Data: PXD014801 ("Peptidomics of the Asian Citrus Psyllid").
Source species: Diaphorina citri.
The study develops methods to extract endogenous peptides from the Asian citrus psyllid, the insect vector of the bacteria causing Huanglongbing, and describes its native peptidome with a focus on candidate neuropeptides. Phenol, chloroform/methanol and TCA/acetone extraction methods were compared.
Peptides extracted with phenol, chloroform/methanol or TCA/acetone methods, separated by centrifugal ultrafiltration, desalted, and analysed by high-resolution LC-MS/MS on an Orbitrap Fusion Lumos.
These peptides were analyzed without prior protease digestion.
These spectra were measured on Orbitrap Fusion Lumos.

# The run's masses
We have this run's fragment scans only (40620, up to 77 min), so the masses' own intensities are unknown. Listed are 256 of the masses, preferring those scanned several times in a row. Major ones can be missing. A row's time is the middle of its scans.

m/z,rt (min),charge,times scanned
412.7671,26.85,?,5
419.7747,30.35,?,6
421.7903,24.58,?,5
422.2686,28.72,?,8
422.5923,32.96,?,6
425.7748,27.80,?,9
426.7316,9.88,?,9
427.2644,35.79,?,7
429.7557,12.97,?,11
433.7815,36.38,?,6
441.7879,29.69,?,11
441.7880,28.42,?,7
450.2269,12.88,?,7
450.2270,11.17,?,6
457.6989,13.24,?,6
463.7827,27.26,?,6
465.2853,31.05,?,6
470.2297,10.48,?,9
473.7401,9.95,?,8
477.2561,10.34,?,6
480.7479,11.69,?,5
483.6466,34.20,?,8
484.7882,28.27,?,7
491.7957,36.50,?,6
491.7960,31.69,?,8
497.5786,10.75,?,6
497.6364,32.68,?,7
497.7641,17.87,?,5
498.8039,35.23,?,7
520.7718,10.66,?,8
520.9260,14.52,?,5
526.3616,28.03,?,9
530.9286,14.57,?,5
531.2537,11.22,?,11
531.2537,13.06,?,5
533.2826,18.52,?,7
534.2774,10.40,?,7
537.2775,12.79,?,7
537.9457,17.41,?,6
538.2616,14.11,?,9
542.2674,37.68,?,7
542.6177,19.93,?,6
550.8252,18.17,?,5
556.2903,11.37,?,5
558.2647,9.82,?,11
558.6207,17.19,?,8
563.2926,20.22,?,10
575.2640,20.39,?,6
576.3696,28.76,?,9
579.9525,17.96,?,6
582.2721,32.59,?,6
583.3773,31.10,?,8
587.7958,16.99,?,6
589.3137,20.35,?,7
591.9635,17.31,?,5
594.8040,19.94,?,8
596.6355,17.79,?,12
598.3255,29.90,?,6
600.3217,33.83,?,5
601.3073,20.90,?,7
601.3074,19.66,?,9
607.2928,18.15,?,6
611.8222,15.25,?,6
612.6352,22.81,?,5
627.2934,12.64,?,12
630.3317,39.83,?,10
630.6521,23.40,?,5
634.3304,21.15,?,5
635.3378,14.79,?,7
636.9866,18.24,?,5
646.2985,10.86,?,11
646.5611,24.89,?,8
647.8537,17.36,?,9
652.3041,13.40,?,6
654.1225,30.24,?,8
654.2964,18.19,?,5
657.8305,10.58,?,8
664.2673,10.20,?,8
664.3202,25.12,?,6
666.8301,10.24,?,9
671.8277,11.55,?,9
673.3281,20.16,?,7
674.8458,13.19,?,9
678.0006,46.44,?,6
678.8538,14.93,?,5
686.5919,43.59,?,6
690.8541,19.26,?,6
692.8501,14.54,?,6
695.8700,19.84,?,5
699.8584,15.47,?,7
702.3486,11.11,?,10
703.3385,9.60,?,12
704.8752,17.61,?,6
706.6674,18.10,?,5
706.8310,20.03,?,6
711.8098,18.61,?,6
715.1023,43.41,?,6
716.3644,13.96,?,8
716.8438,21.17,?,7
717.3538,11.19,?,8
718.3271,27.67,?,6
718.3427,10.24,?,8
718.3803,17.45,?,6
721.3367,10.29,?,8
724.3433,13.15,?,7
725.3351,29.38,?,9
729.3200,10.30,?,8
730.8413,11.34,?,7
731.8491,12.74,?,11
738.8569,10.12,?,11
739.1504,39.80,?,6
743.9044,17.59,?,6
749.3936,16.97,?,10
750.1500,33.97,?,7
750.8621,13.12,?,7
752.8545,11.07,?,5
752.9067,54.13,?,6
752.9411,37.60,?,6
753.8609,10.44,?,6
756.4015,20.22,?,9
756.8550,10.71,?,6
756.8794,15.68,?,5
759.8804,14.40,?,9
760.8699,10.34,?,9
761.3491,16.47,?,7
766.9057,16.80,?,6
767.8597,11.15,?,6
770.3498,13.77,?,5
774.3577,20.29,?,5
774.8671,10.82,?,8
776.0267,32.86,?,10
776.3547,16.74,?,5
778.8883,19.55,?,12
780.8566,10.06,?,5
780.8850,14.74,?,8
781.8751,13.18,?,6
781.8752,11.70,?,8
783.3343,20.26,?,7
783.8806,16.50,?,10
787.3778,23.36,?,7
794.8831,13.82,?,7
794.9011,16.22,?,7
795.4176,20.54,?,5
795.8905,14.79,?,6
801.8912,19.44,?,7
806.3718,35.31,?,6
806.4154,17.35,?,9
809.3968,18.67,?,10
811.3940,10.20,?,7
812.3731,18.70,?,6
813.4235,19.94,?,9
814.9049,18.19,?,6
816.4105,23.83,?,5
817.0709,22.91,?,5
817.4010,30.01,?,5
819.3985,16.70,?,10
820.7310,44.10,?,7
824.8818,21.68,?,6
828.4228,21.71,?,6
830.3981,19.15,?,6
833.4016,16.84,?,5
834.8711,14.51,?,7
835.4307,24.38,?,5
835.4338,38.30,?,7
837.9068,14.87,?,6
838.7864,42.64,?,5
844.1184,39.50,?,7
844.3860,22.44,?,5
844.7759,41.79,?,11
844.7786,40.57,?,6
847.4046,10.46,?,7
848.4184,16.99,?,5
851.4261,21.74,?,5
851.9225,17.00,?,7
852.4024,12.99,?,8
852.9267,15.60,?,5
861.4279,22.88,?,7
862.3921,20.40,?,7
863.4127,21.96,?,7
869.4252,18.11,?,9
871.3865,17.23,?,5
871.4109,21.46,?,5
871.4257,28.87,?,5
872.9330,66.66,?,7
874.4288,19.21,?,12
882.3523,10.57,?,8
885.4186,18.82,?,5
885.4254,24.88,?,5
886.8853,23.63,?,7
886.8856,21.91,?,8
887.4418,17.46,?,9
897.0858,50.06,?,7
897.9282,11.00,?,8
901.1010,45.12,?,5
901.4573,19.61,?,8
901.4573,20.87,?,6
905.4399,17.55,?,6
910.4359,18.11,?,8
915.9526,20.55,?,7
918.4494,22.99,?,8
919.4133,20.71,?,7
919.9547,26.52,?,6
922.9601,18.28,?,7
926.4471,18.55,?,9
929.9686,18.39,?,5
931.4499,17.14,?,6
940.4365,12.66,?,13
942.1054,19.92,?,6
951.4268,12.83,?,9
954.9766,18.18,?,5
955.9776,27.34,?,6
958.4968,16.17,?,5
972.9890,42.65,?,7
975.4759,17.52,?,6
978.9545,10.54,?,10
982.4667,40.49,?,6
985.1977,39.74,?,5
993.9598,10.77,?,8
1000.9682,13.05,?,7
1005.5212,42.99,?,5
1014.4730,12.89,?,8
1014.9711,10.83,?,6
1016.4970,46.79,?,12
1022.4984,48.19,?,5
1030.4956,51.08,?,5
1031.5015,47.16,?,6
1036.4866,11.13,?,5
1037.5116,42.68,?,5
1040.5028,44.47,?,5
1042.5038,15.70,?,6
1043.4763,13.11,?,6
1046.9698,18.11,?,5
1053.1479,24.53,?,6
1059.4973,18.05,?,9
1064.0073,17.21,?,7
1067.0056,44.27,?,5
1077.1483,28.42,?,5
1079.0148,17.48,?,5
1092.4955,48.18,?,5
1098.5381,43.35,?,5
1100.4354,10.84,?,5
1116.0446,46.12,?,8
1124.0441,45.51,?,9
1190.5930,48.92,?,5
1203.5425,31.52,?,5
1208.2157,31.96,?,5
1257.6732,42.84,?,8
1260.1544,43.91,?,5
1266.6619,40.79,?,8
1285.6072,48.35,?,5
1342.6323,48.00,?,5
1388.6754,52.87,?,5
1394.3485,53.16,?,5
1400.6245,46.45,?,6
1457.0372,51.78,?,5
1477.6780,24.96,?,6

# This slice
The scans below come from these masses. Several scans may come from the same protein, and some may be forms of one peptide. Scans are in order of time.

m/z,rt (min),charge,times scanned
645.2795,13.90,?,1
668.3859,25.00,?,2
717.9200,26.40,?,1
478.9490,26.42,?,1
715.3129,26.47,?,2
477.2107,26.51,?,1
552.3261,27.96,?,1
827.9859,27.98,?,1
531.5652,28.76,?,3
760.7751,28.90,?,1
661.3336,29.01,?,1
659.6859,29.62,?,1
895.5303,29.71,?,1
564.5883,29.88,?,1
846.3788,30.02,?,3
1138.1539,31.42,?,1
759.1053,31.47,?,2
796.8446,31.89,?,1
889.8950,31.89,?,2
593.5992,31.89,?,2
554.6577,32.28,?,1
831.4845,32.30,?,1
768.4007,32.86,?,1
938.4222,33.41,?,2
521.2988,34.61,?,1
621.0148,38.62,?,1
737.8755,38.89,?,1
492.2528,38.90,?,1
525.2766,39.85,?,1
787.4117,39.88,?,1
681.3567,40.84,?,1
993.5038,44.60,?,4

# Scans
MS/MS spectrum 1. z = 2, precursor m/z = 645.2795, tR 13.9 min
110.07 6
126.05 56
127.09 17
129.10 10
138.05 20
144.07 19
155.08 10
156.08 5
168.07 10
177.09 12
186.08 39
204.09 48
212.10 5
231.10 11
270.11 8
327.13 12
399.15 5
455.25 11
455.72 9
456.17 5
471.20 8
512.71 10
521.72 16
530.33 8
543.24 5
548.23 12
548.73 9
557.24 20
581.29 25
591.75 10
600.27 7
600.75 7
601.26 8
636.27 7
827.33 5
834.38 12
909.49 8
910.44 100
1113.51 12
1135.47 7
Matches:
- GPGDEPHHNTASA (confidence 0.99)
From: Uncharacterized protein LOC103515795 isoform X1 (LOC103515795, A0A1S3DC48)
Marked peaks:
- imm H, 110.07
- a2, 127.09
- b2, 155.08
- y2, 177.09
- b3, 212.10
- int(PGD), 270.11
- b4, 327.13
- int(PGDE), 399.15
- b5, 456.17
- b9^2, 471.20
- b10-H2O^2, 512.71
- b10^2, 521.72
- b11-H2O^2, 548.23
- b11-NH3^2, 548.73
- b11^2, 557.24
- b12-H2O^2, 591.75
- y6, 600.27
- b12^2, 600.75
- p-H2O^2, 636.27
- b8, 827.33
- y8, 834.38
- y11, 1135.47

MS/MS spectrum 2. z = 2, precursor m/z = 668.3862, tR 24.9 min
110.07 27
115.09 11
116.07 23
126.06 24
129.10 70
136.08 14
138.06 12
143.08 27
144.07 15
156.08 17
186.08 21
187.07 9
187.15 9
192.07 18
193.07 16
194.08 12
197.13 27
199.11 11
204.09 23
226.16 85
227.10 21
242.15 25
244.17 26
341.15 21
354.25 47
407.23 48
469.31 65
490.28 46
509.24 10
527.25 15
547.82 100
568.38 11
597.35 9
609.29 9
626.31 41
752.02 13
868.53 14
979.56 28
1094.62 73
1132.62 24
Matches:
- AAVPENSVVPKKP (confidence 0.99)
From: Uncharacterized protein LOC103515738 isoform X1 (LOC103515738, A0A1S3DC18)
Marked peaks:
- a2, 115.09
- y1, 116.07
- b2, 143.08
- int(VP), 197.13
- int(PE-CO), 199.11
- y2-H2O, 226.16
- int(PE), 227.10
- b3, 242.15
- y2, 244.17
- int(PEN), 341.15
- y3-H2O, 354.25
- y4, 469.31
- y9-H2O^2, 490.28
- int(PENSV), 527.25
- y10^2, 547.82
- y5, 568.38
- y11^2, 597.35
- int(PENSVV), 626.31
- y8, 868.53
- y9-H2O, 979.56
- y10, 1094.62

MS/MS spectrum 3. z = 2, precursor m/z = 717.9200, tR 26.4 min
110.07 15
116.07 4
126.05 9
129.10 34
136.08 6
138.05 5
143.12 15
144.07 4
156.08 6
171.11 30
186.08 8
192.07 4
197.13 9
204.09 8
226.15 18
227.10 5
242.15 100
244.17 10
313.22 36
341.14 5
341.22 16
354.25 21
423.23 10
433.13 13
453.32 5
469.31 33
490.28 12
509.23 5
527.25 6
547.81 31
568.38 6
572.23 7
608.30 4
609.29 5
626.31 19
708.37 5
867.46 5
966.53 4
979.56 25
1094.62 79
Against scan 2, the neutral mass is about 99.07 Da heavier. The peaks in common include scan 2's y1, y2, y4, y5, y10 and y10^2. Moved by the same mass: scan 2's b2 to 242.15 (b3 here), b3 to 341.22 (b4 here).
Matches:
- VAAVPENSVVPKKP (confidence 0.99)
From: Uncharacterized protein LOC103515738 isoform X1 (LOC103515738, A0A1S3DC18)
Marked peaks:
- y1, 116.07
- a2, 143.12
- b2, 171.11
- int(VP), 197.13
- y2-H2O, 226.15
- int(PE), 227.10
- b3, 242.15
- y2, 244.17
- a4, 313.22
- int(PEN), 341.14
- b4, 341.22
- y3-H2O, 354.25
- int(VPKK), 453.32
- y4, 469.31
- y9-H2O^2, 490.28
- int(PENSV), 527.25
- y10^2, 547.81
- y5, 568.38
- int(PENSVV), 626.31
- b9, 867.46
- b10, 966.53
- y9-H2O, 979.56
- y10, 1094.62

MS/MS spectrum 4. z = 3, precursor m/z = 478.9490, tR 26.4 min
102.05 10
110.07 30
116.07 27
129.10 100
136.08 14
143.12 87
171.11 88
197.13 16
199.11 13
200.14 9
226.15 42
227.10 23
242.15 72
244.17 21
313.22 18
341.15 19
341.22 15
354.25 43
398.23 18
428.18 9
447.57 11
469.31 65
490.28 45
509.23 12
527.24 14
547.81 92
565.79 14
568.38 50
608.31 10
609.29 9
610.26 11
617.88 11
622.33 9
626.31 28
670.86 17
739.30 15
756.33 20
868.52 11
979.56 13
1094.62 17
The same neutral mass as scan 3, at another charge and at about the same time. The peaks in common include that scan's b3, b4, y1, y2, y4, y5, y10 and y10^2.
Matches:
- VAAVPENSVVPKKP (confidence 0.99)
From: Uncharacterized protein LOC103515738 isoform X1 (LOC103515738, A0A1S3DC18)
Marked peaks:
- imm E, 102.05
- y1, 116.07
- a2, 143.12
- b2, 171.11
- int(VP), 197.13
- int(PE-CO), 199.11
- y2-H2O, 226.15
- int(PE), 227.10
- b3, 242.15
- y2, 244.17
- a4, 313.22
- int(PEN), 341.15
- b4, 341.22
- y3-H2O, 354.25
- int(PENS), 428.18
- y4, 469.31
- y9-H2O^2, 490.28
- int(PENSV), 527.24
- y10^2, 547.81
- y5, 568.38
- int(PENSVV), 626.31
- y8, 868.52
- y9-H2O, 979.56
- y10, 1094.62

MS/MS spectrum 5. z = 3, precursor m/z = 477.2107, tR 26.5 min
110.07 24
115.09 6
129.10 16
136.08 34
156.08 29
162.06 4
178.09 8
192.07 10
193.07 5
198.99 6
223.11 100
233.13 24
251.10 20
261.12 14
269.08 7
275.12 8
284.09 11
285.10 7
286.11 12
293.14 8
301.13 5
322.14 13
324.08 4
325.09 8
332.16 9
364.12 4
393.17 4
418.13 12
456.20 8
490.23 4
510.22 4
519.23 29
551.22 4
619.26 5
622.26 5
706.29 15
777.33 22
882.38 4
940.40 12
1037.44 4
Matches:
- SYAAPYASYYHH (confidence 0.99)
From: Cuticle protein 12.5-like (LOC103511709, A0A1S3D5E8)
Marked peaks:
- imm H, 110.07
- imm Y, 136.08
- y1, 156.08
- a2, 223.11
- int(PY-CO), 233.13
- b2, 251.10
- int(PY), 261.12
- y2-H2O, 275.12
- y2, 293.14
- int(YH), 301.13
- b3, 322.14
- int(APY), 332.16
- b4, 393.17
- y3, 456.20
- b5, 490.23
- y8-H2O^2, 510.22
- y8^2, 519.23
- int(SYYH), 551.22
- y4, 619.26
- y5, 706.29
- y6, 777.33
- y7, 940.40
- y8, 1037.44

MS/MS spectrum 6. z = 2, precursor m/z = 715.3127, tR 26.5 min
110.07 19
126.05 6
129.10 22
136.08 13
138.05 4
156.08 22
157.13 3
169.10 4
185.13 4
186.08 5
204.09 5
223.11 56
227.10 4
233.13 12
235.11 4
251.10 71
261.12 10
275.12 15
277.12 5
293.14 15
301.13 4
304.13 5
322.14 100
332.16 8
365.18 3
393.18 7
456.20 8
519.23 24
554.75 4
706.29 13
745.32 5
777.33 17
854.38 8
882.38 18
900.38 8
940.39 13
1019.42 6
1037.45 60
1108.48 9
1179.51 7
The same neutral mass as scan 5, in a different charge state and at about the same time. The peaks in common include scan 5's y1, y2, y3, y5, y6, y7, y8 and y8^2.
Matches:
- SYAAPYASYYHH (confidence 0.99)
From: Cuticle protein 12.5-like (LOC103511709, A0A1S3D5E8)
Marked peaks:
- imm H, 110.07
- imm Y, 136.08
- y1, 156.08
- int(AP), 169.10
- a2, 223.11
- int(PY-CO), 233.13
- int(YA), 235.11
- b2, 251.10
- int(PY), 261.12
- y2-H2O, 275.12
- y2, 293.14
- int(YH), 301.13
- b3-H2O, 304.13
- b3, 322.14
- int(APY), 332.16
- a4, 365.18
- b4, 393.18
- y3, 456.20
- y8^2, 519.23
- y9^2, 554.75
- y5, 706.29
- y6, 777.33
- y7, 940.39
- y8, 1037.45
- y9, 1108.48
- y10, 1179.51

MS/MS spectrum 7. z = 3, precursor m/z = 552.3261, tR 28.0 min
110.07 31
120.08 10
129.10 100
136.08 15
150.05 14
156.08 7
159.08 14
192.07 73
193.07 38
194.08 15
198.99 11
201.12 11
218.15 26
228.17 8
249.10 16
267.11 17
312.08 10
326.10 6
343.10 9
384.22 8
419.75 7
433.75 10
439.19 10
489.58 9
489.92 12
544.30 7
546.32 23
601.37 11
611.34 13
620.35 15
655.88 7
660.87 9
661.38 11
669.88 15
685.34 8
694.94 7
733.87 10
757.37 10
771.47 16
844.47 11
Matches:
- EHYKKVVGIANVVKA (confidence 0.90)
From: Flavin reductase (NADPH) (LOC103508417, A0A3Q0IRD8)
Marked peaks:
- imm H, 110.07
- imm Y, 136.08
- y2-NH3, 201.12
- y2, 218.15
- b2-H2O, 249.10
- b2, 267.11
- b6-H2O^2, 384.22
- b7-H2O^2, 433.75
- p-H2O^3, 546.32
- y6, 601.37
- b11-H2O^2, 611.34
- b11^2, 620.35
- b12-H2O^2, 660.87
- b12-H2O^2+i, 661.38
- b12^2, 669.88
- y13^2, 694.94
- y8, 771.47

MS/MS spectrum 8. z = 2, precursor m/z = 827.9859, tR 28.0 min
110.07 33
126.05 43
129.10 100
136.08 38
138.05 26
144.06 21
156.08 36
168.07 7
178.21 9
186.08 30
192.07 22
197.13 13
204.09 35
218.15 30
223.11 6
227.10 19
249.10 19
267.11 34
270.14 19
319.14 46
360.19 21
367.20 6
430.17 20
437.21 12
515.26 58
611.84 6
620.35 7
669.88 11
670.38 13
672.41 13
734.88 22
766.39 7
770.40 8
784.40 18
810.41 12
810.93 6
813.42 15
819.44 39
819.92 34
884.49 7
Same neutral mass as scan 7, in a different charge state and at about the same time. Shared peaks include scan 7's b2, b11^2, b12^2 and y2.
Matches:
- EHYKKVVGIANVVKA (confidence 0.90)
From: Flavin reductase (NADPH) (LOC103508417, A0A3Q0IRD8)
Marked peaks:
- imm H, 110.07
- imm Y, 136.08
- y2, 218.15
- b2-H2O, 249.10
- b2, 267.11
- b3, 430.17
- b11^2, 620.35
- b12^2, 669.88
- b7, 884.49

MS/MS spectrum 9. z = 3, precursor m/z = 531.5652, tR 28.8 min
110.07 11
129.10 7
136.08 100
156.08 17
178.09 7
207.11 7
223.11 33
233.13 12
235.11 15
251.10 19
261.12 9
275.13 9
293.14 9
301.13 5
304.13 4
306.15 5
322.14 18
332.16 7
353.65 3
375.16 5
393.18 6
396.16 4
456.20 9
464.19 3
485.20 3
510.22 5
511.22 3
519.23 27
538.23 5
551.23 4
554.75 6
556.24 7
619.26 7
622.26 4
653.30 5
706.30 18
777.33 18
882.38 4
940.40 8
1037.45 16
Relative to scan 6, this peptide measures about 163.06 Da heavier. The peaks in common include that scan's y2, y3, y5, y6, y7, y8, y8^2 and y9^2. Shifted by that mass: scan 6's b3 to 485.20 (b4 here), b4 to 556.24 (b5 here).
Matches:
- YSYAAPYASYYHH (confidence 0.99)
From: Cuticle protein 12.5-like (LOC103511709, A0A1S3D5E8)
Marked peaks:
- imm H, 110.07
- imm Y, 136.08
- y1, 156.08
- int(YA-CO), 207.11
- a2, 223.11
- int(PY-CO), 233.13
- int(YA), 235.11
- b2, 251.10
- int(PY), 261.12
- y2-H2O, 275.13
- y2, 293.14
- int(YH), 301.13
- int(SYA-H2O), 304.13
- int(YAA), 306.15
- int(SYA), 322.14
- int(APY), 332.16
- y5^2, 353.65
- int(SYAA), 393.18
- b3-H2O, 396.16
- y3, 456.20
- int(YYH), 464.19
- b4, 485.20
- y8-H2O^2, 510.22
- y8^2, 519.23
- b5-H2O, 538.23
- int(SYYH), 551.23
- y9^2, 554.75
- b5, 556.24
- y4, 619.26
- b6, 653.30
- y5, 706.30
- y6, 777.33
- y7, 940.40
- y8, 1037.45

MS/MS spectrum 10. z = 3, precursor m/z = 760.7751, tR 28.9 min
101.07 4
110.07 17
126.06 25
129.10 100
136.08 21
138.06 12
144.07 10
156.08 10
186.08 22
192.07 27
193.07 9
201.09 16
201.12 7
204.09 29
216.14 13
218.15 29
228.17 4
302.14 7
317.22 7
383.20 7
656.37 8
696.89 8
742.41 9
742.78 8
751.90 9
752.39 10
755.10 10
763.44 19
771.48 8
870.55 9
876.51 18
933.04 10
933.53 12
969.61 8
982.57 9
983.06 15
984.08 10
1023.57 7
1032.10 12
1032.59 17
Relative to scan 8, the neutral mass is about 625.35 Da heavier. The peaks in common include scan 8's y2. Moved by the same mass, divided by the ion's charge: that scan's b11^2 to 933.04 (b17^2 here), b12^2 to 982.57 (b18^2 here).
Matches:
- EALSKPEHYKKVVGIANVVKA (confidence 0.90)
From: Flavin reductase (NADPH) (LOC103508417, A0A3Q0IRD8)
Marked peaks:
- imm H, 110.07
- imm Y, 136.08
- b2, 201.09
- y2-NH3, 201.12
- y2, 218.15
- y3, 317.22
- b4-H2O, 383.20
- b11^2, 656.37
- b12-H2O^2, 696.89
- p-NH3^3, 755.10
- y8, 771.48
- y9, 870.55
- y16^2, 876.51
- b17^2, 933.04
- y10, 969.61
- b18^2, 982.57
- y18^2, 984.08
- b19-NH3^2, 1023.57
- b19^2, 1032.10

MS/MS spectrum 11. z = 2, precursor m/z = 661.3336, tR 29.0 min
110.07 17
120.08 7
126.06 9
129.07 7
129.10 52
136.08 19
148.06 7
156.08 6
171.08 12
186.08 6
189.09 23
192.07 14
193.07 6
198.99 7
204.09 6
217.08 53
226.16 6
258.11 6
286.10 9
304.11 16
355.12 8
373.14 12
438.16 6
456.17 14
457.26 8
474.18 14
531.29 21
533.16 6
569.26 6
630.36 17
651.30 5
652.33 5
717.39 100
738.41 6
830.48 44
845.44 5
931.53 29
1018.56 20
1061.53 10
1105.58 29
Matches:
- TDSSTISVRNIE (confidence 0.99)
From: Uncharacterized protein LOC113469268 (LOC113469268, A0A3Q0J7F0)
Marked peaks:
- y1, 148.06
- a2, 189.09
- b2, 217.08
- b3-H2O, 286.10
- b3, 304.11
- b4-H2O, 373.14
- y8-H2O^2, 457.26
- b5-H2O, 474.18
- y4, 531.29
- y5, 630.36
- p-H2O^2, 652.33
- y6, 717.39
- y7, 830.48
- y8, 931.53
- y9, 1018.56
- b10, 1061.53
- y10, 1105.58

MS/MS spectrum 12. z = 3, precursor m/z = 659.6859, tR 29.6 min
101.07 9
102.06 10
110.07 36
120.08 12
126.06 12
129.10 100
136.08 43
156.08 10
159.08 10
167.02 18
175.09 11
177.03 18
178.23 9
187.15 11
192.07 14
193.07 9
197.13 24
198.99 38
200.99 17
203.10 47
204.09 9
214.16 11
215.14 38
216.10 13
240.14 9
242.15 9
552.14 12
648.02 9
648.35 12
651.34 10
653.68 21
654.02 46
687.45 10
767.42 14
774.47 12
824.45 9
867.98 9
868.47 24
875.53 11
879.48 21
Matches:
- QLLLDHAKDSSKKFYPS (confidence 0.60)
- other (confidence 0.40)
From: Trifunctional enzyme subunit alpha, mitochondrial-like (LOC103508477, A0A1S3CZW7), if the peptide is right
Marked peaks:
- a1, 101.07
- imm H, 110.07
- imm F, 120.08
- imm Y, 136.08
- y2, 203.10
- a2, 214.16
- b2, 242.15
- p-H2O^3, 653.68
- p-NH3^3, 654.02
- y15^2, 868.47
- b15-NH3^2, 879.48

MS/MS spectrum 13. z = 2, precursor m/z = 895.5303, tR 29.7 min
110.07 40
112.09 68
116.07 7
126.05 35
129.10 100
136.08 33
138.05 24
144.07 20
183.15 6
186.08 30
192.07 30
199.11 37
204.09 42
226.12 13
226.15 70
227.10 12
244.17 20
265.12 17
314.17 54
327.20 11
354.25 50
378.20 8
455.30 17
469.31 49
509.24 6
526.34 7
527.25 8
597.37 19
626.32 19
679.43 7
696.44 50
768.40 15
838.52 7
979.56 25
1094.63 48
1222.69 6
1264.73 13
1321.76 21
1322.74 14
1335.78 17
Compared with scan 3, this peptide measures about 355.22 Da heavier. The peaks in common include that scan's y1, y2, y4 and y10. Shifted by that mass: that scan's b2 to 526.34 (b5 here), b3 to 597.37 (b6 here), b4 to 696.44 (b7 here), b9 to 1222.69 (b12 here), b10 to 1321.76 (b13 here).
Matches:
- KNLVAAVPENSVVPKKP (confidence 0.99)
From: Uncharacterized protein LOC103515738 isoform X1 (LOC103515738, A0A1S3DC18)
Marked peaks:
- y1, 116.07
- b2-NH3, 226.12
- y2-H2O, 226.15
- y2, 244.17
- int(NLV), 327.20
- y3-H2O, 354.25
- b4, 455.30
- y4, 469.31
- b5, 526.34
- int(PENSV), 527.25
- b6, 597.37
- int(PENSVV), 626.32
- b7, 696.44
- y9-H2O, 979.56
- y10, 1094.63
- b12, 1222.69
- y12, 1264.73
- b13, 1321.76
- y13, 1335.78

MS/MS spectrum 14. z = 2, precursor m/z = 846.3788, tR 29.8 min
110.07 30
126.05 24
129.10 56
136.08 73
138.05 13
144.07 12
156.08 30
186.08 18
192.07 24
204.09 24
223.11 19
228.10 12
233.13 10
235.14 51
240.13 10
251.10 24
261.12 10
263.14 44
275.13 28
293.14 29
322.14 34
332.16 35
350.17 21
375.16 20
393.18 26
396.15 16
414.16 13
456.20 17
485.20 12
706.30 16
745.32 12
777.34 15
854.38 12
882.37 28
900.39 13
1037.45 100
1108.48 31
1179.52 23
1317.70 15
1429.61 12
Compared with scan 9, the neutral mass is about 99.07 Da heavier. Shared peaks include scan 9's y1, y2, y3, y5, y6 and y8. Shifted by that mass: scan 9's b2 to 350.17 (b3 here).
Matches:
- VYSYAAPYASYYHH (confidence 0.99)
From: Cuticle protein 12.5-like (LOC103511709, A0A1S3D5E8)
Marked peaks:
- imm H, 110.07
- imm Y, 136.08
- y1, 156.08
- int(YS-CO), 223.11
- int(PY-CO), 233.13
- a2, 235.14
- int(AAP), 240.13
- int(YS), 251.10
- int(PY), 261.12
- b2, 263.14
- y2-H2O, 275.13
- y2, 293.14
- int(SYA), 322.14
- b3-H2O, 332.16
- b3, 350.17
- int(SYAA), 393.18
- int(YSY-H2O), 396.15
- int(YSY), 414.16
- y3, 456.20
- int(YSYA), 485.20
- y5, 706.30
- int(PYASYY), 745.32
- y6, 777.34
- y8, 1037.45
- y9, 1108.48
- y10, 1179.52
- y12, 1429.61

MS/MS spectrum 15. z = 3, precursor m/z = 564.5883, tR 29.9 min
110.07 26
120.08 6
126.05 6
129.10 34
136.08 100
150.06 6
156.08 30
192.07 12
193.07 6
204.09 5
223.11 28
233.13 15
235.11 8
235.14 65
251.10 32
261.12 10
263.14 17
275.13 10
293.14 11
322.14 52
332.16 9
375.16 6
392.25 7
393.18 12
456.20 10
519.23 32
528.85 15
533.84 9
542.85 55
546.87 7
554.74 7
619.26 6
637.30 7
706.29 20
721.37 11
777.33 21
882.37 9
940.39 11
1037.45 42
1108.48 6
Same neutral mass as scan 14, at another charge and at about the same time. Recurring here: that scan's b2, y1, y2, y3, y5, y6, y8 and y9.
Matches:
- VYSYAAPYASYYHH (confidence 0.99)
From: Cuticle protein 12.5-like (LOC103511709, A0A1S3D5E8)
Marked peaks:
- imm H, 110.07
- imm Y, 136.08
- y1, 156.08
- int(YS-CO), 223.11
- int(PY-CO), 233.13
- int(YA), 235.11
- a2, 235.14
- int(YS), 251.10
- int(PY), 261.12
- b2, 263.14
- y2-H2O, 275.13
- y2, 293.14
- int(SYA), 322.14
- b3-H2O, 332.16
- int(SYAA), 393.18
- y3, 456.20
- y8^2, 519.23
- y9^2, 554.74
- y4, 619.26
- b6-H2O, 637.30
- y5, 706.29
- y6, 777.33
- y7, 940.39
- y8, 1037.45
- y9, 1108.48

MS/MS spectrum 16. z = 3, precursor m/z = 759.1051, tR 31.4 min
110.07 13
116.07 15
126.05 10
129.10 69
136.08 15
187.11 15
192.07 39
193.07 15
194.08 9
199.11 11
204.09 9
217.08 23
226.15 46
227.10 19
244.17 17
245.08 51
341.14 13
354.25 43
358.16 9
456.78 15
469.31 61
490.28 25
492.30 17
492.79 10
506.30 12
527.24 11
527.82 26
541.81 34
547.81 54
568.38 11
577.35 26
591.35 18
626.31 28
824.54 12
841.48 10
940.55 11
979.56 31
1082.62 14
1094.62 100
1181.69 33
Against scan 13, this peptide measures about 485.25 Da heavier. The peaks in common include scan 13's y1, y2, y4 and y10. Shifted by that mass: scan 13's b4 to 940.55 (b8 here), b6 to 1082.62 (b10 here), b7 to 1181.69 (b11 here).
Matches:
- DELKKNLVAAVPENSVVPKKP (confidence 0.99)
From: Uncharacterized protein LOC103515738 isoform X1 (LOC103515738, A0A1S3DC18)
Marked peaks:
- y1, 116.07
- int(SV), 187.11
- int(PE-CO), 199.11
- a2, 217.08
- y2-H2O, 226.15
- int(PE), 227.10
- y2, 244.17
- b2, 245.08
- int(PEN), 341.14
- y3-H2O, 354.25
- b3, 358.16
- y4, 469.31
- y9-H2O^2, 490.28
- b9^2, 506.30
- int(PENSV), 527.24
- b10^2, 541.81
- y10^2, 547.81
- y5, 568.38
- b11^2, 591.35
- int(PENSVV), 626.31
- b7, 841.48
- b8, 940.55
- y9-H2O, 979.56
- b10, 1082.62
- y10, 1094.62
- b11, 1181.69

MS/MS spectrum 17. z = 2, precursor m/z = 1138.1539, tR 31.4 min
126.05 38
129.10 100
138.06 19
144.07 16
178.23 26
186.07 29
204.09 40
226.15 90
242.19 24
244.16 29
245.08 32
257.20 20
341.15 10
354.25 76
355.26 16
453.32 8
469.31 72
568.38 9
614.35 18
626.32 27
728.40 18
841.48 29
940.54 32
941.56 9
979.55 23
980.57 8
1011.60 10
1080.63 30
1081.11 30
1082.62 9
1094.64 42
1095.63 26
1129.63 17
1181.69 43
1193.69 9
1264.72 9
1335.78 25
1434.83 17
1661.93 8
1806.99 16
Same neutral mass as scan 16, at another charge and at about the same time. Shared peaks include that scan's b7, b8, b10, b11, y2, y4, y5 and y10.
Matches:
- DELKKNLVAAVPENSVVPKKP (confidence 0.99)
From: Uncharacterized protein LOC103515738 isoform X1 (LOC103515738, A0A1S3DC18)
Marked peaks:
- y2-H2O, 226.15
- int(LK), 242.19
- y2, 244.16
- b2, 245.08
- int(KK), 257.20
- int(PEN), 341.15
- y3-H2O, 354.25
- int(VPKK), 453.32
- y4, 469.31
- y5, 568.38
- b5, 614.35
- b6, 728.40
- b7, 841.48
- b8, 940.54
- y9-H2O, 979.55
- b9, 1011.60
- b20^2, 1080.63
- b10, 1082.62
- y10, 1094.64
- p-NH3^2, 1129.63
- b11, 1181.69
- y11, 1193.69
- y12, 1264.72
- y13, 1335.78
- y14, 1434.83
- y16, 1661.93
- b17, 1806.99

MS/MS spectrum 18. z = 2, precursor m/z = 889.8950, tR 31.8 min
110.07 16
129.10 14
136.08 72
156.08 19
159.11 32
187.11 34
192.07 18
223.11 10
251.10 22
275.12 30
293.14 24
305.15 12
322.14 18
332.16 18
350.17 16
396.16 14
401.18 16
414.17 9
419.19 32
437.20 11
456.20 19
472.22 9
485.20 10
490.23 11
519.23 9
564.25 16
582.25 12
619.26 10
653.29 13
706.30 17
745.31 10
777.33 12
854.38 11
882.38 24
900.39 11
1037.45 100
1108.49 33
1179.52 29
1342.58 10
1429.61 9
Relative to scan 15, this peptide measures about 87.03 Da heavier. Recurring here: scan 15's y2, y3, y4, y5, y6, y8, y8^2 and y9. Shifted by that mass: that scan's b2 to 350.17 (b3 here).
Matches:
- SVYSYAAPYASYYHH (confidence 0.99)
From: Cuticle protein 12.5-like (LOC103511709, A0A1S3D5E8)
Marked peaks:
- imm H, 110.07
- imm Y, 136.08
- y1, 156.08
- a2, 159.11
- b2, 187.11
- int(YS-CO), 223.11
- int(YS), 251.10
- y2-H2O, 275.12
- y2, 293.14
- int(SYA), 322.14
- b3-H2O, 332.16
- b3, 350.17
- int(YSY-H2O), 396.16
- int(YSY), 414.17
- b4-H2O, 419.19
- b4, 437.20
- y3, 456.20
- int(YSYA), 485.20
- y8^2, 519.23
- b5-H2O, 582.25
- y4, 619.26
- b6-H2O, 653.29
- y5, 706.30
- y6, 777.33
- y8, 1037.45
- y9, 1108.49
- y10, 1179.52
- y11, 1342.58
- y12, 1429.61

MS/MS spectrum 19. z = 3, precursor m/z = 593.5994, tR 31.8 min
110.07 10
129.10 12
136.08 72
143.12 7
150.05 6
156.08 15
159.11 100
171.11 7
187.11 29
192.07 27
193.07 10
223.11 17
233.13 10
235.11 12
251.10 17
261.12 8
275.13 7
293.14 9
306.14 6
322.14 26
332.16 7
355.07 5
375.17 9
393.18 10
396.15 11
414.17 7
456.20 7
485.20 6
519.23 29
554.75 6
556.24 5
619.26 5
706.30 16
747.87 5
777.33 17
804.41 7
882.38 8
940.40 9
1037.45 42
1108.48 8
Same neutral mass as scan 18, in a different charge state and at about the same time. Shared peaks include that scan's y2, y3, y4, y5, y6, y8, y8^2 and y9.
Matches:
- SVYSYAAPYASYYHH (confidence 0.99)
From: Cuticle protein 12.5-like (LOC103511709, A0A1S3D5E8)
Marked peaks:
- imm H, 110.07
- imm Y, 136.08
- y1, 156.08
- a2, 159.11
- b2, 187.11
- int(YS-CO), 223.11
- int(PY-CO), 233.13
- int(YA), 235.11
- int(YS), 251.10
- int(PY), 261.12
- y2-H2O, 275.13
- y2, 293.14
- int(YAA), 306.14
- int(SYA), 322.14
- b3-H2O, 332.16
- int(SYAA), 393.18
- int(YSY-H2O), 396.15
- int(YSY), 414.17
- y3, 456.20
- int(YSYA), 485.20
- y8^2, 519.23
- y9^2, 554.75
- y4, 619.26
- y5, 706.30
- y6, 777.33
- y7, 940.40
- y8, 1037.45
- y9, 1108.48

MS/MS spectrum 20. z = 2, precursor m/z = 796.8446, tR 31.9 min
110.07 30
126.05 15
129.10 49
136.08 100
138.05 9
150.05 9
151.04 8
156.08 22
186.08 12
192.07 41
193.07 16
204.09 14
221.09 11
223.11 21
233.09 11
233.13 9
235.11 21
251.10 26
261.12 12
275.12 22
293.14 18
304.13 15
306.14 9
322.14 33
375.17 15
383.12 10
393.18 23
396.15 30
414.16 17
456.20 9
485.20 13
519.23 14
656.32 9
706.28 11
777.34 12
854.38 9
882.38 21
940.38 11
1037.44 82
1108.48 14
The same neutral mass as scan 9, at another charge, but 3 min later. The peaks in common include scan 9's y1, y2, y3, y5, y6, y7, y8 and y8^2.
Matches:
- YSYAAPYASYYHH (confidence 0.99)
From: Cuticle protein 12.5-like (LOC103511709, A0A1S3D5E8)
Marked peaks:
- imm H, 110.07
- imm Y, 136.08
- y1, 156.08
- a2, 223.11
- b2-H2O, 233.09
- int(PY-CO), 233.13
- int(YA), 235.11
- b2, 251.10
- int(PY), 261.12
- y2-H2O, 275.12
- y2, 293.14
- int(SYA-H2O), 304.13
- int(YAA), 306.14
- int(SYA), 322.14
- int(SYAA), 393.18
- b3-H2O, 396.15
- b3, 414.16
- y3, 456.20
- b4, 485.20
- y8^2, 519.23
- y5, 706.28
- y6, 777.34
- y7, 940.38
- y8, 1037.44
- y9, 1108.48

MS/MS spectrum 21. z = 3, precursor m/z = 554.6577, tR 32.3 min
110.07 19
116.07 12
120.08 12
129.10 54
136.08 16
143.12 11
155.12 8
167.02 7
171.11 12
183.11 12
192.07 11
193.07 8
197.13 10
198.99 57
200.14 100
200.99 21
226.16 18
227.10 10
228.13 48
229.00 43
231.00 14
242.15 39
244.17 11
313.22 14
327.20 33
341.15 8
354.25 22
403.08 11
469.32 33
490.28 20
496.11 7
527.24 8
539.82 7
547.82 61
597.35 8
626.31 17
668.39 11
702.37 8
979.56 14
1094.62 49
Compared with scan 13, this peptide measures about 128.09 Da lighter. Shared peaks include scan 13's y1, y2, y4 and y10. Shifted by that mass: scan 13's b4 to 327.20 (b3 here).
Matches:
- NLVAAVPENSVVPKKP (confidence 0.90)
From: Uncharacterized protein LOC103515738 isoform X1 (LOC103515738, A0A1S3DC18)
Marked peaks:
- y1, 116.07
- int(VA-CO), 143.12
- int(VA), 171.11
- int(VP), 197.13
- a2, 200.14
- y2-H2O, 226.16
- int(PE), 227.10
- b2, 228.13
- int(VAA), 242.15
- y2, 244.17
- b3, 327.20
- int(PEN), 341.15
- y3-H2O, 354.25
- y4, 469.32
- y9-H2O^2, 490.28
- int(PENSV), 527.24
- y10^2, 547.82
- y11^2, 597.35
- int(PENSVV), 626.31
- y13^2, 668.39
- y9-H2O, 979.56
- y10, 1094.62

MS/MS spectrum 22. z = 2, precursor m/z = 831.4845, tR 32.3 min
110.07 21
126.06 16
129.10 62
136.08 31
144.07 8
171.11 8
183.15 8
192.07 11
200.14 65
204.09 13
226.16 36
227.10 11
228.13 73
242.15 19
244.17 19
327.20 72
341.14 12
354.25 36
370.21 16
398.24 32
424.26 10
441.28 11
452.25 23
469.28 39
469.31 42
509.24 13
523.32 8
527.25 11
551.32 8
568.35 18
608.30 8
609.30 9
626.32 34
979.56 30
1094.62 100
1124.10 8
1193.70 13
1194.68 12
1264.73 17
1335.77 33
The same neutral mass as scan 21, in a different charge state and at about the same time. The peaks in common include that scan's b2, b3, y2, y4 and y10.
Matches:
- NLVAAVPENSVVPKKP (confidence 0.90)
From: Uncharacterized protein LOC103515738 isoform X1 (LOC103515738, A0A1S3DC18)
Marked peaks:
- int(VA), 171.11
- a2, 200.14
- y2-H2O, 226.16
- int(PE), 227.10
- b2, 228.13
- int(VAA), 242.15
- y2, 244.17
- b3, 327.20
- int(PEN), 341.14
- y3-H2O, 354.25
- b4, 398.24
- a5, 441.28
- b5-NH3, 452.25
- b5, 469.28
- y4, 469.31
- b6-NH3, 551.32
- int(PENSVV), 626.32
- y9-H2O, 979.56
- y10, 1094.62
- y11, 1193.70
- y12, 1264.73
- y13, 1335.77

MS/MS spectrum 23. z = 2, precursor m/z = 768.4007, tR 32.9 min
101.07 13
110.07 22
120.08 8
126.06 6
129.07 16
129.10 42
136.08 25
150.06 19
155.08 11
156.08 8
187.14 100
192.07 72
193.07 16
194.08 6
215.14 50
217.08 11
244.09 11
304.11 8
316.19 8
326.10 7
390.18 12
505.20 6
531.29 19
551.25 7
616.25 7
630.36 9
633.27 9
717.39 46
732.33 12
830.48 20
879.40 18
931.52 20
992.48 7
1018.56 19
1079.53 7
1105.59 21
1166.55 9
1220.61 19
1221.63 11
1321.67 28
Compared with scan 11, the neutral mass is about 214.13 Da heavier. The peaks in common include that scan's y4, y5, y6, y7, y8, y9 and y10.
Matches:
- TLTDSSTISVRNIE (confidence 0.99)
From: Uncharacterized protein LOC113469268 (LOC113469268, A0A3Q0J7F0)
Marked peaks:
- a2, 187.14
- b2, 215.14
- int(TD), 217.08
- int(TDS), 304.11
- b3, 316.19
- y4, 531.29
- y5, 630.36
- y6, 717.39
- y7, 830.48
- y8, 931.52
- y9, 1018.56
- y10, 1105.59
- y11, 1220.61
- y12, 1321.67

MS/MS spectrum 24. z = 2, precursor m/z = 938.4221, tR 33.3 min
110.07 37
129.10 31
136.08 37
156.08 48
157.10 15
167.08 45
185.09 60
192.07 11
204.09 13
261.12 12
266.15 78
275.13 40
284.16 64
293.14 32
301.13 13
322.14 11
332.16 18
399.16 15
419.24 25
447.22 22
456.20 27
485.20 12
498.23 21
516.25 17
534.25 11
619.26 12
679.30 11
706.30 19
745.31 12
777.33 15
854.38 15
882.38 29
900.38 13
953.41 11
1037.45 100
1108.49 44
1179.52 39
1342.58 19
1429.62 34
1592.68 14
Relative to scan 19, this peptide measures about 97.05 Da heavier. Recurring here: that scan's y1, y2, y3, y4, y5, y6, y8 and y9. Shifted by that mass: that scan's b2 to 284.16 (b3 here).
Matches:
- PSVYSYAAPYASYYHH (confidence 0.99)
From: Cuticle protein 12.5-like (LOC103511709, A0A1S3D5E8)
Marked peaks:
- imm H, 110.07
- imm Y, 136.08
- y1, 156.08
- a2, 157.10
- b2-H2O, 167.08
- b2, 185.09
- int(PY), 261.12
- b3-H2O, 266.15
- y2-H2O, 275.13
- b3, 284.16
- y2, 293.14
- int(YH), 301.13
- int(SYA), 322.14
- int(APY), 332.16
- b4, 447.22
- y3, 456.20
- int(YSYA), 485.20
- b5-H2O, 516.25
- b5, 534.25
- y4, 619.26
- b6-H2O, 679.30
- y5, 706.30
- int(PYASYY), 745.31
- y6, 777.33
- y8, 1037.45
- y9, 1108.49
- y10, 1179.52
- y11, 1342.58
- y12, 1429.62
- y13, 1592.68

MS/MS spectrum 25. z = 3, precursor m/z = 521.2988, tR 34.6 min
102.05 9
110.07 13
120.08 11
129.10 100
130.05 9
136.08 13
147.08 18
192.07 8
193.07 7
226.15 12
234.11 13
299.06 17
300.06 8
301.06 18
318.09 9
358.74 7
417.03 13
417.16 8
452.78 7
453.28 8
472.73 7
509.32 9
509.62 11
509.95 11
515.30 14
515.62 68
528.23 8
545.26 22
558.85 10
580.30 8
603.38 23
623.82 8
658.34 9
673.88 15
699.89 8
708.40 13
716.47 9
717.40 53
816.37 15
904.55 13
Matches:
- KSDDVLSTIKKISQ (confidence 0.99)
From: NADH dehydrogenase [ubiquinone] 1 alpha subcomplex subunit 2 (LOC103518365, A0A1S3DHA7)
Marked peaks:
- y1-NH3, 130.05
- y1, 147.08
- y2, 234.11
- int(SDD), 318.09
- y6^2, 358.74
- int(SDDV), 417.16
- y8^2, 452.78
- y9^2, 509.32
- p-H2O^3, 515.30
- p-NH3^3, 515.62
- b5-NH3, 528.23
- b5, 545.26
- y10^2, 558.85
- y5, 603.38
- b6, 658.34
- y12^2, 673.88
- b13-NH3^2, 699.89
- b13^2, 708.40
- y6, 716.47
- y13^2, 717.40
- y8, 904.55

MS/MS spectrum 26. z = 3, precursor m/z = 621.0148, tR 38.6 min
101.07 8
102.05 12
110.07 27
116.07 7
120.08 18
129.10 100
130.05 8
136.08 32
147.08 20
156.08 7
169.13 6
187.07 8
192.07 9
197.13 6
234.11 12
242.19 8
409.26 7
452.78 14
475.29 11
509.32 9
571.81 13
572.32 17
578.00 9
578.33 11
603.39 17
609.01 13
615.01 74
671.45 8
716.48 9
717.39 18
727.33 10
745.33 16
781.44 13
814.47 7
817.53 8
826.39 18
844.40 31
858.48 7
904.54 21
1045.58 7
Compared with scan 25, the neutral mass is about 299.15 Da heavier. Shared peaks include that scan's y1, y2, y5, y6, y8, y8^2, y9^2 and y13^2. Shifted by that mass: scan 25's b5 to 844.40 (b8 here).
Matches:
- EGLKSDDVLSTIKKISQ (confidence 0.99)
From: NADH dehydrogenase [ubiquinone] 1 alpha subcomplex subunit 2 (LOC103518365, A0A1S3DHA7)
Marked peaks:
- imm Q, 101.07
- a1, 102.05
- y1-NH3, 130.05
- y1, 147.08
- b2, 187.07
- y2, 234.11
- int(LK), 242.19
- y7^2, 409.26
- y8^2, 452.78
- y4, 475.29
- y9^2, 509.32
- y16^3, 578.00
- y16^3+i, 578.33
- y5, 603.39
- p-H2O^3, 615.01
- y6, 716.48
- y13^2, 717.39
- b7-H2O, 727.33
- b7, 745.33
- y14^2, 781.44
- b15^2, 814.47
- y7, 817.53
- b8-H2O, 826.39
- b8, 844.40
- y8, 904.54

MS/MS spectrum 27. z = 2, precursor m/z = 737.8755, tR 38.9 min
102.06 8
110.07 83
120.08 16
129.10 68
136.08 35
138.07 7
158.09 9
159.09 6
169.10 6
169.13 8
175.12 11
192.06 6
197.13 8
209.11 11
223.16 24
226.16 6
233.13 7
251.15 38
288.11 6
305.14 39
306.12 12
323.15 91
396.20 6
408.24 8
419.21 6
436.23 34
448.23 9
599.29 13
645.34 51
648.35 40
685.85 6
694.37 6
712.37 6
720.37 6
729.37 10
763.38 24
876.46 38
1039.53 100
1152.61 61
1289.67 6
Matches:
- NAHLYLDSISWR (confidence 0.99)
From: Uncharacterized protein LOC113469268 (LOC113469268, A0A3Q0J7F0)
Marked peaks:
- imm H, 110.07
- imm Y, 136.08
- a2, 158.09
- imm W, 159.09
- y1, 175.12
- int(AH), 209.11
- int(HL-CO), 223.16
- int(HL), 251.15
- b3-H2O, 305.14
- b3, 323.15
- a4, 408.24
- b4-NH3, 419.21
- b4, 436.23
- y3, 448.23
- b5, 599.29
- y10^2, 645.34
- y5, 648.35
- b6-H2O, 694.37
- p-NH3^2, 729.37
- y6, 763.38
- y7, 876.46
- y8, 1039.53
- y9, 1152.61
- y10, 1289.67

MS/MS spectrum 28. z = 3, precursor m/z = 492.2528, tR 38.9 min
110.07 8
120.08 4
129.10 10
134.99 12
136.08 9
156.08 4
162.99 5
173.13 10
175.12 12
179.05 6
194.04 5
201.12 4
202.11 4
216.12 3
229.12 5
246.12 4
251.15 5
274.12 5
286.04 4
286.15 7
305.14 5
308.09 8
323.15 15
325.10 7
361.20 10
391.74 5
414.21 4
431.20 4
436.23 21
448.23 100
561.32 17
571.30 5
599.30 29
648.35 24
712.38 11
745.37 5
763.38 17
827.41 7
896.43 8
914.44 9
Same neutral mass as scan 27, in a different charge state and at about the same time. Shared peaks include scan 27's b3, b4, b5, y1, y3, y5 and y6.
Matches:
- NAHLYLDSISWR (confidence 0.99)
From: Uncharacterized protein LOC113469268 (LOC113469268, A0A3Q0J7F0)
Marked peaks:
- imm H, 110.07
- imm Y, 136.08
- int(SI-CO), 173.13
- y1, 175.12
- int(SI), 201.12
- int(LD), 229.12
- int(SW-CO), 246.12
- int(HL), 251.15
- int(SW), 274.12
- b3-H2O, 305.14
- b3, 323.15
- y2, 361.20
- int(HLY), 414.21
- y3-NH3, 431.20
- b4, 436.23
- y3, 448.23
- y4, 561.32
- a5, 571.30
- b5, 599.30
- y5, 648.35
- b6, 712.38
- y6-H2O, 745.37
- y6, 763.38
- b7, 827.41
- b8-H2O, 896.43
- b8, 914.44

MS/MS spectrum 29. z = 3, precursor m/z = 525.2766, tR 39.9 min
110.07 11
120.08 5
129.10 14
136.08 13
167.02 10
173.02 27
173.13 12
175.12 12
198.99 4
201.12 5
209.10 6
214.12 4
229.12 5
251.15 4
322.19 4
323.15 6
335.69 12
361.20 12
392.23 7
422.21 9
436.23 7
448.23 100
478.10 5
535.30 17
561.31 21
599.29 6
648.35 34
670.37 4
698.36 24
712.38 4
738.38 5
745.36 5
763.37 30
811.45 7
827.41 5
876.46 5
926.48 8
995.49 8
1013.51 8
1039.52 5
Compared with scan 28, the neutral mass is about 99.07 Da heavier. Recurring here: that scan's y1, y2, y3, y4, y5 and y6. Moved by the same mass: that scan's b3 to 422.21 (b4 here), b4 to 535.30 (b5 here), b5 to 698.36 (b6 here), b6 to 811.45 (b7 here), b7 to 926.48 (b8 here).
Matches:
- VNAHLYLDSISWR (confidence 0.99)
From: Uncharacterized protein LOC113469268 (LOC113469268, A0A3Q0J7F0)
Marked peaks:
- imm H, 110.07
- imm Y, 136.08
- int(SI-CO), 173.13
- y1, 175.12
- int(SI), 201.12
- int(AH), 209.10
- b2, 214.12
- int(LD), 229.12
- int(HL), 251.15
- int(AHL), 322.19
- int(NAH), 323.15
- y2, 361.20
- b4, 422.21
- int(NAHL), 436.23
- y3, 448.23
- b5, 535.30
- y4, 561.31
- y5, 648.35
- a6, 670.37
- b6, 698.36
- y6-H2O, 745.36
- y6, 763.37
- b7, 811.45
- y7, 876.46
- b8, 926.48
- b9-H2O, 995.49
- b9, 1013.51
- y8, 1039.52

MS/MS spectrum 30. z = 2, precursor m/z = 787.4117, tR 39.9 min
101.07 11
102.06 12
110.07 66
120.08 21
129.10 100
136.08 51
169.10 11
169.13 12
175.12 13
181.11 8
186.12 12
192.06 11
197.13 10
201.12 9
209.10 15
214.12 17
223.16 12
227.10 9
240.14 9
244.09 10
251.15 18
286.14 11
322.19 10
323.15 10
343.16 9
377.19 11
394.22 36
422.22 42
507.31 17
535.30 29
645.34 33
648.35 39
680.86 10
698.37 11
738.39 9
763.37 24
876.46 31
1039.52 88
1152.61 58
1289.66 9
Same neutral mass as scan 29, at another charge and at about the same time. Shared peaks include scan 29's b4, b5, b6, y1, y5, y6, y7 and y8.
Matches:
- VNAHLYLDSISWR (confidence 0.99)
From: Uncharacterized protein LOC113469268 (LOC113469268, A0A3Q0J7F0)
Marked peaks:
- imm H, 110.07
- imm Y, 136.08
- y1, 175.12
- int(AH-CO), 181.11
- a2, 186.12
- int(SI), 201.12
- int(AH), 209.10
- b2, 214.12
- int(HL-CO), 223.16
- int(HL), 251.15
- int(AHL), 322.19
- int(NAH), 323.15
- a4, 394.22
- b4, 422.22
- a5, 507.31
- b5, 535.30
- y10^2, 645.34
- y5, 648.35
- y11^2, 680.86
- b6, 698.37
- y6, 763.37
- y7, 876.46
- y8, 1039.52
- y9, 1152.61
- y10, 1289.66

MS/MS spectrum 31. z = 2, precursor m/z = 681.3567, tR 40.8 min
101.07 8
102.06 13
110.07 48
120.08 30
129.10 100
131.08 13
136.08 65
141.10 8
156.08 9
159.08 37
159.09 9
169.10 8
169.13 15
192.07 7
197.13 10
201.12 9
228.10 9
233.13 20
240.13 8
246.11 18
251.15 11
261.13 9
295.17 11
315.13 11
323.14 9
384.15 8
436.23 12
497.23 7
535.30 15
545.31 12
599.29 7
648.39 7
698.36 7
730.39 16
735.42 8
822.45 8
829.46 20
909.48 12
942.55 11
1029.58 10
Matches:
- TGSSSLVNAHLYL (confidence 0.99)
From: Uncharacterized protein LOC113469268 (LOC113469268, A0A3Q0J7F0)
Marked peaks:
- imm H, 110.07
- a2, 131.08
- imm Y, 136.08
- b2, 159.08
- int(SL), 201.12
- b3-H2O, 228.10
- b3, 246.11
- int(HL), 251.15
- y2, 295.17
- b4-H2O, 315.13
- int(NAHL), 436.23
- y4, 545.31
- y6, 730.39
- y7, 829.46
- y8, 942.55
- y9, 1029.58

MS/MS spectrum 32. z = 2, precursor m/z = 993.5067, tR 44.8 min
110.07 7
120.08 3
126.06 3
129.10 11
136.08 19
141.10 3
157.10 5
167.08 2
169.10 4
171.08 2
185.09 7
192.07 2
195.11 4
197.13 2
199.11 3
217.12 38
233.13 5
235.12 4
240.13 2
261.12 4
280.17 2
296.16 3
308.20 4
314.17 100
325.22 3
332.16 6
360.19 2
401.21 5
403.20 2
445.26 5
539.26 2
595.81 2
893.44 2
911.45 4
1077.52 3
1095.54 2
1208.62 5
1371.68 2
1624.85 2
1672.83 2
Matches:
- HPPICVYTPSLYLTSPPT (confidence 0.99)
From: Uncharacterized protein LOC113469268 (LOC113469268, A0A3Q0J7F0)
Marked peaks:
- imm H, 110.07
- imm Y, 136.08
- int(PS-CO), 157.10
- int(PS-H2O), 167.08
- int(PS), 185.09
- int(PP), 195.11
- y2-H2O, 199.11
- y2, 217.12
- b2, 235.12
- y3-H2O, 296.16
- int(PPI), 308.20
- y3, 314.17
- y4, 401.21
- b4, 445.26
- b10-H2O^2, 539.26
- b11-H2O^2, 595.81
- b8-H2O, 893.44
- b8, 911.45
- b10-H2O, 1077.52
- b10, 1095.54
- b11, 1208.62
- b12, 1371.68
- b15, 1672.83

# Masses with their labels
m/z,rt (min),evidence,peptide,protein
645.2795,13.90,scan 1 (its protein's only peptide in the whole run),GPGDEPHHNTASA,Uncharacterized protein LOC103515795 isoform X1 (A0A1S3DC48) (rests on one peptide)
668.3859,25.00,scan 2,AAVPENSVVPKKP,Uncharacterized protein LOC103515738 isoform X1 (A0A1S3DC18)
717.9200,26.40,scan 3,VAAVPENSVVPKKP,Uncharacterized protein LOC103515738 isoform X1 (A0A1S3DC18)
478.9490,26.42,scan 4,VAAVPENSVVPKKP,Uncharacterized protein LOC103515738 isoform X1 (A0A1S3DC18)
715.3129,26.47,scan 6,SYAAPYASYYHH,Cuticle protein 12.5-like (A0A1S3D5E8)
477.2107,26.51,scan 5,SYAAPYASYYHH,Cuticle protein 12.5-like (A0A1S3D5E8)
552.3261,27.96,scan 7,EHYKKVVGIANVVKA,Flavin reductase (NADPH) (A0A3Q0IRD8)
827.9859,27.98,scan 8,EHYKKVVGIANVVKA,Flavin reductase (NADPH) (A0A3Q0IRD8)
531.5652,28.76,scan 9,YSYAAPYASYYHH,Cuticle protein 12.5-like (A0A1S3D5E8)
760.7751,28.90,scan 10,EALSKPEHYKKVVGIANVVKA,Flavin reductase (NADPH) (A0A3Q0IRD8)
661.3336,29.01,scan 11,TDSSTISVRNIE,Uncharacterized protein LOC113469268 (A0A3Q0J7F0)
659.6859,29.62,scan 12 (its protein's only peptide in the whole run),QLLLDHAKDSSKKFYPS (uncertain),"Trifunctional enzyme subunit alpha, mitochondrial-like (A0A1S3CZW7), if the peptide is right (rests on one peptide)"
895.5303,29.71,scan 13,KNLVAAVPENSVVPKKP,Uncharacterized protein LOC103515738 isoform X1 (A0A1S3DC18)
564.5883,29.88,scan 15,VYSYAAPYASYYHH,Cuticle protein 12.5-like (A0A1S3D5E8)
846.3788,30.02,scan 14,VYSYAAPYASYYHH,Cuticle protein 12.5-like (A0A1S3D5E8)
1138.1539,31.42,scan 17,DELKKNLVAAVPENSVVPKKP,Uncharacterized protein LOC103515738 isoform X1 (A0A1S3DC18)
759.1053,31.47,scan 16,DELKKNLVAAVPENSVVPKKP,Uncharacterized protein LOC103515738 isoform X1 (A0A1S3DC18)
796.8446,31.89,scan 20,YSYAAPYASYYHH,Cuticle protein 12.5-like (A0A1S3D5E8)
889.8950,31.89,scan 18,SVYSYAAPYASYYHH,Cuticle protein 12.5-like (A0A1S3D5E8)
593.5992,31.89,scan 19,SVYSYAAPYASYYHH,Cuticle protein 12.5-like (A0A1S3D5E8)
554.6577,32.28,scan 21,NLVAAVPENSVVPKKP,Uncharacterized protein LOC103515738 isoform X1 (A0A1S3DC18)
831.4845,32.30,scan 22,NLVAAVPENSVVPKKP,Uncharacterized protein LOC103515738 isoform X1 (A0A1S3DC18)
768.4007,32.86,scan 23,TLTDSSTISVRNIE,Uncharacterized protein LOC113469268 (A0A3Q0J7F0)
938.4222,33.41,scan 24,PSVYSYAAPYASYYHH,Cuticle protein 12.5-like (A0A1S3D5E8)
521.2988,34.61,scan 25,KSDDVLSTIKKISQ,NADH dehydrogenase [ubiquinone] 1 alpha subcomplex subunit 2 (A0A1S3DHA7)
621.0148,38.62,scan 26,EGLKSDDVLSTIKKISQ,NADH dehydrogenase [ubiquinone] 1 alpha subcomplex subunit 2 (A0A1S3DHA7)
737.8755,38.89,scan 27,NAHLYLDSISWR,Uncharacterized protein LOC113469268 (A0A3Q0J7F0)
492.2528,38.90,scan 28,NAHLYLDSISWR,Uncharacterized protein LOC113469268 (A0A3Q0J7F0)
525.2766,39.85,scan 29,VNAHLYLDSISWR,Uncharacterized protein LOC113469268 (A0A3Q0J7F0)
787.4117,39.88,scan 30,VNAHLYLDSISWR,Uncharacterized protein LOC113469268 (A0A3Q0J7F0)
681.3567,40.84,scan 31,TGSSSLVNAHLYL,Uncharacterized protein LOC113469268 (A0A3Q0J7F0)
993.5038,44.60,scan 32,HPPICVYTPSLYLTSPPT,Uncharacterized protein LOC113469268 (A0A3Q0J7F0)

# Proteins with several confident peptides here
- Scans 2, 3, 4, 13, 16, 17, 21 and 22: 5 peptides of Uncharacterized protein LOC103515738 isoform X1 (LOC103515738, A0A1S3DC18). These scans cover residues 83-103 of its 103 residues.
- Scans 5, 6, 9, 14, 15, 18, 19, 20 and 24: 5 peptides of Cuticle protein 12.5-like (LOC103511709, A0A1S3D5E8). These scans cover residues 140-155 of its 155 residues.
- Scans 7, 8 and 10: 2 peptides of Flavin reductase (NADPH) (LOC103508417, A0A3Q0IRD8). These scans cover residues 100-120 of its 120 residues.
- Scans 11, 23, 27, 28, 29, 30, 31 and 32: 6 peptides of Uncharacterized protein LOC113469268 (LOC113469268, A0A3Q0J7F0). These scans cover residues 20-37, 239-252 and 446-464 of its 553 residues.
- Scans 25 and 26: 2 peptides of NADH dehydrogenase [ubiquinone] 1 alpha subcomplex subunit 2 (LOC103518365, A0A1S3DHA7). These scans cover residues 73-89 of its 89 residues.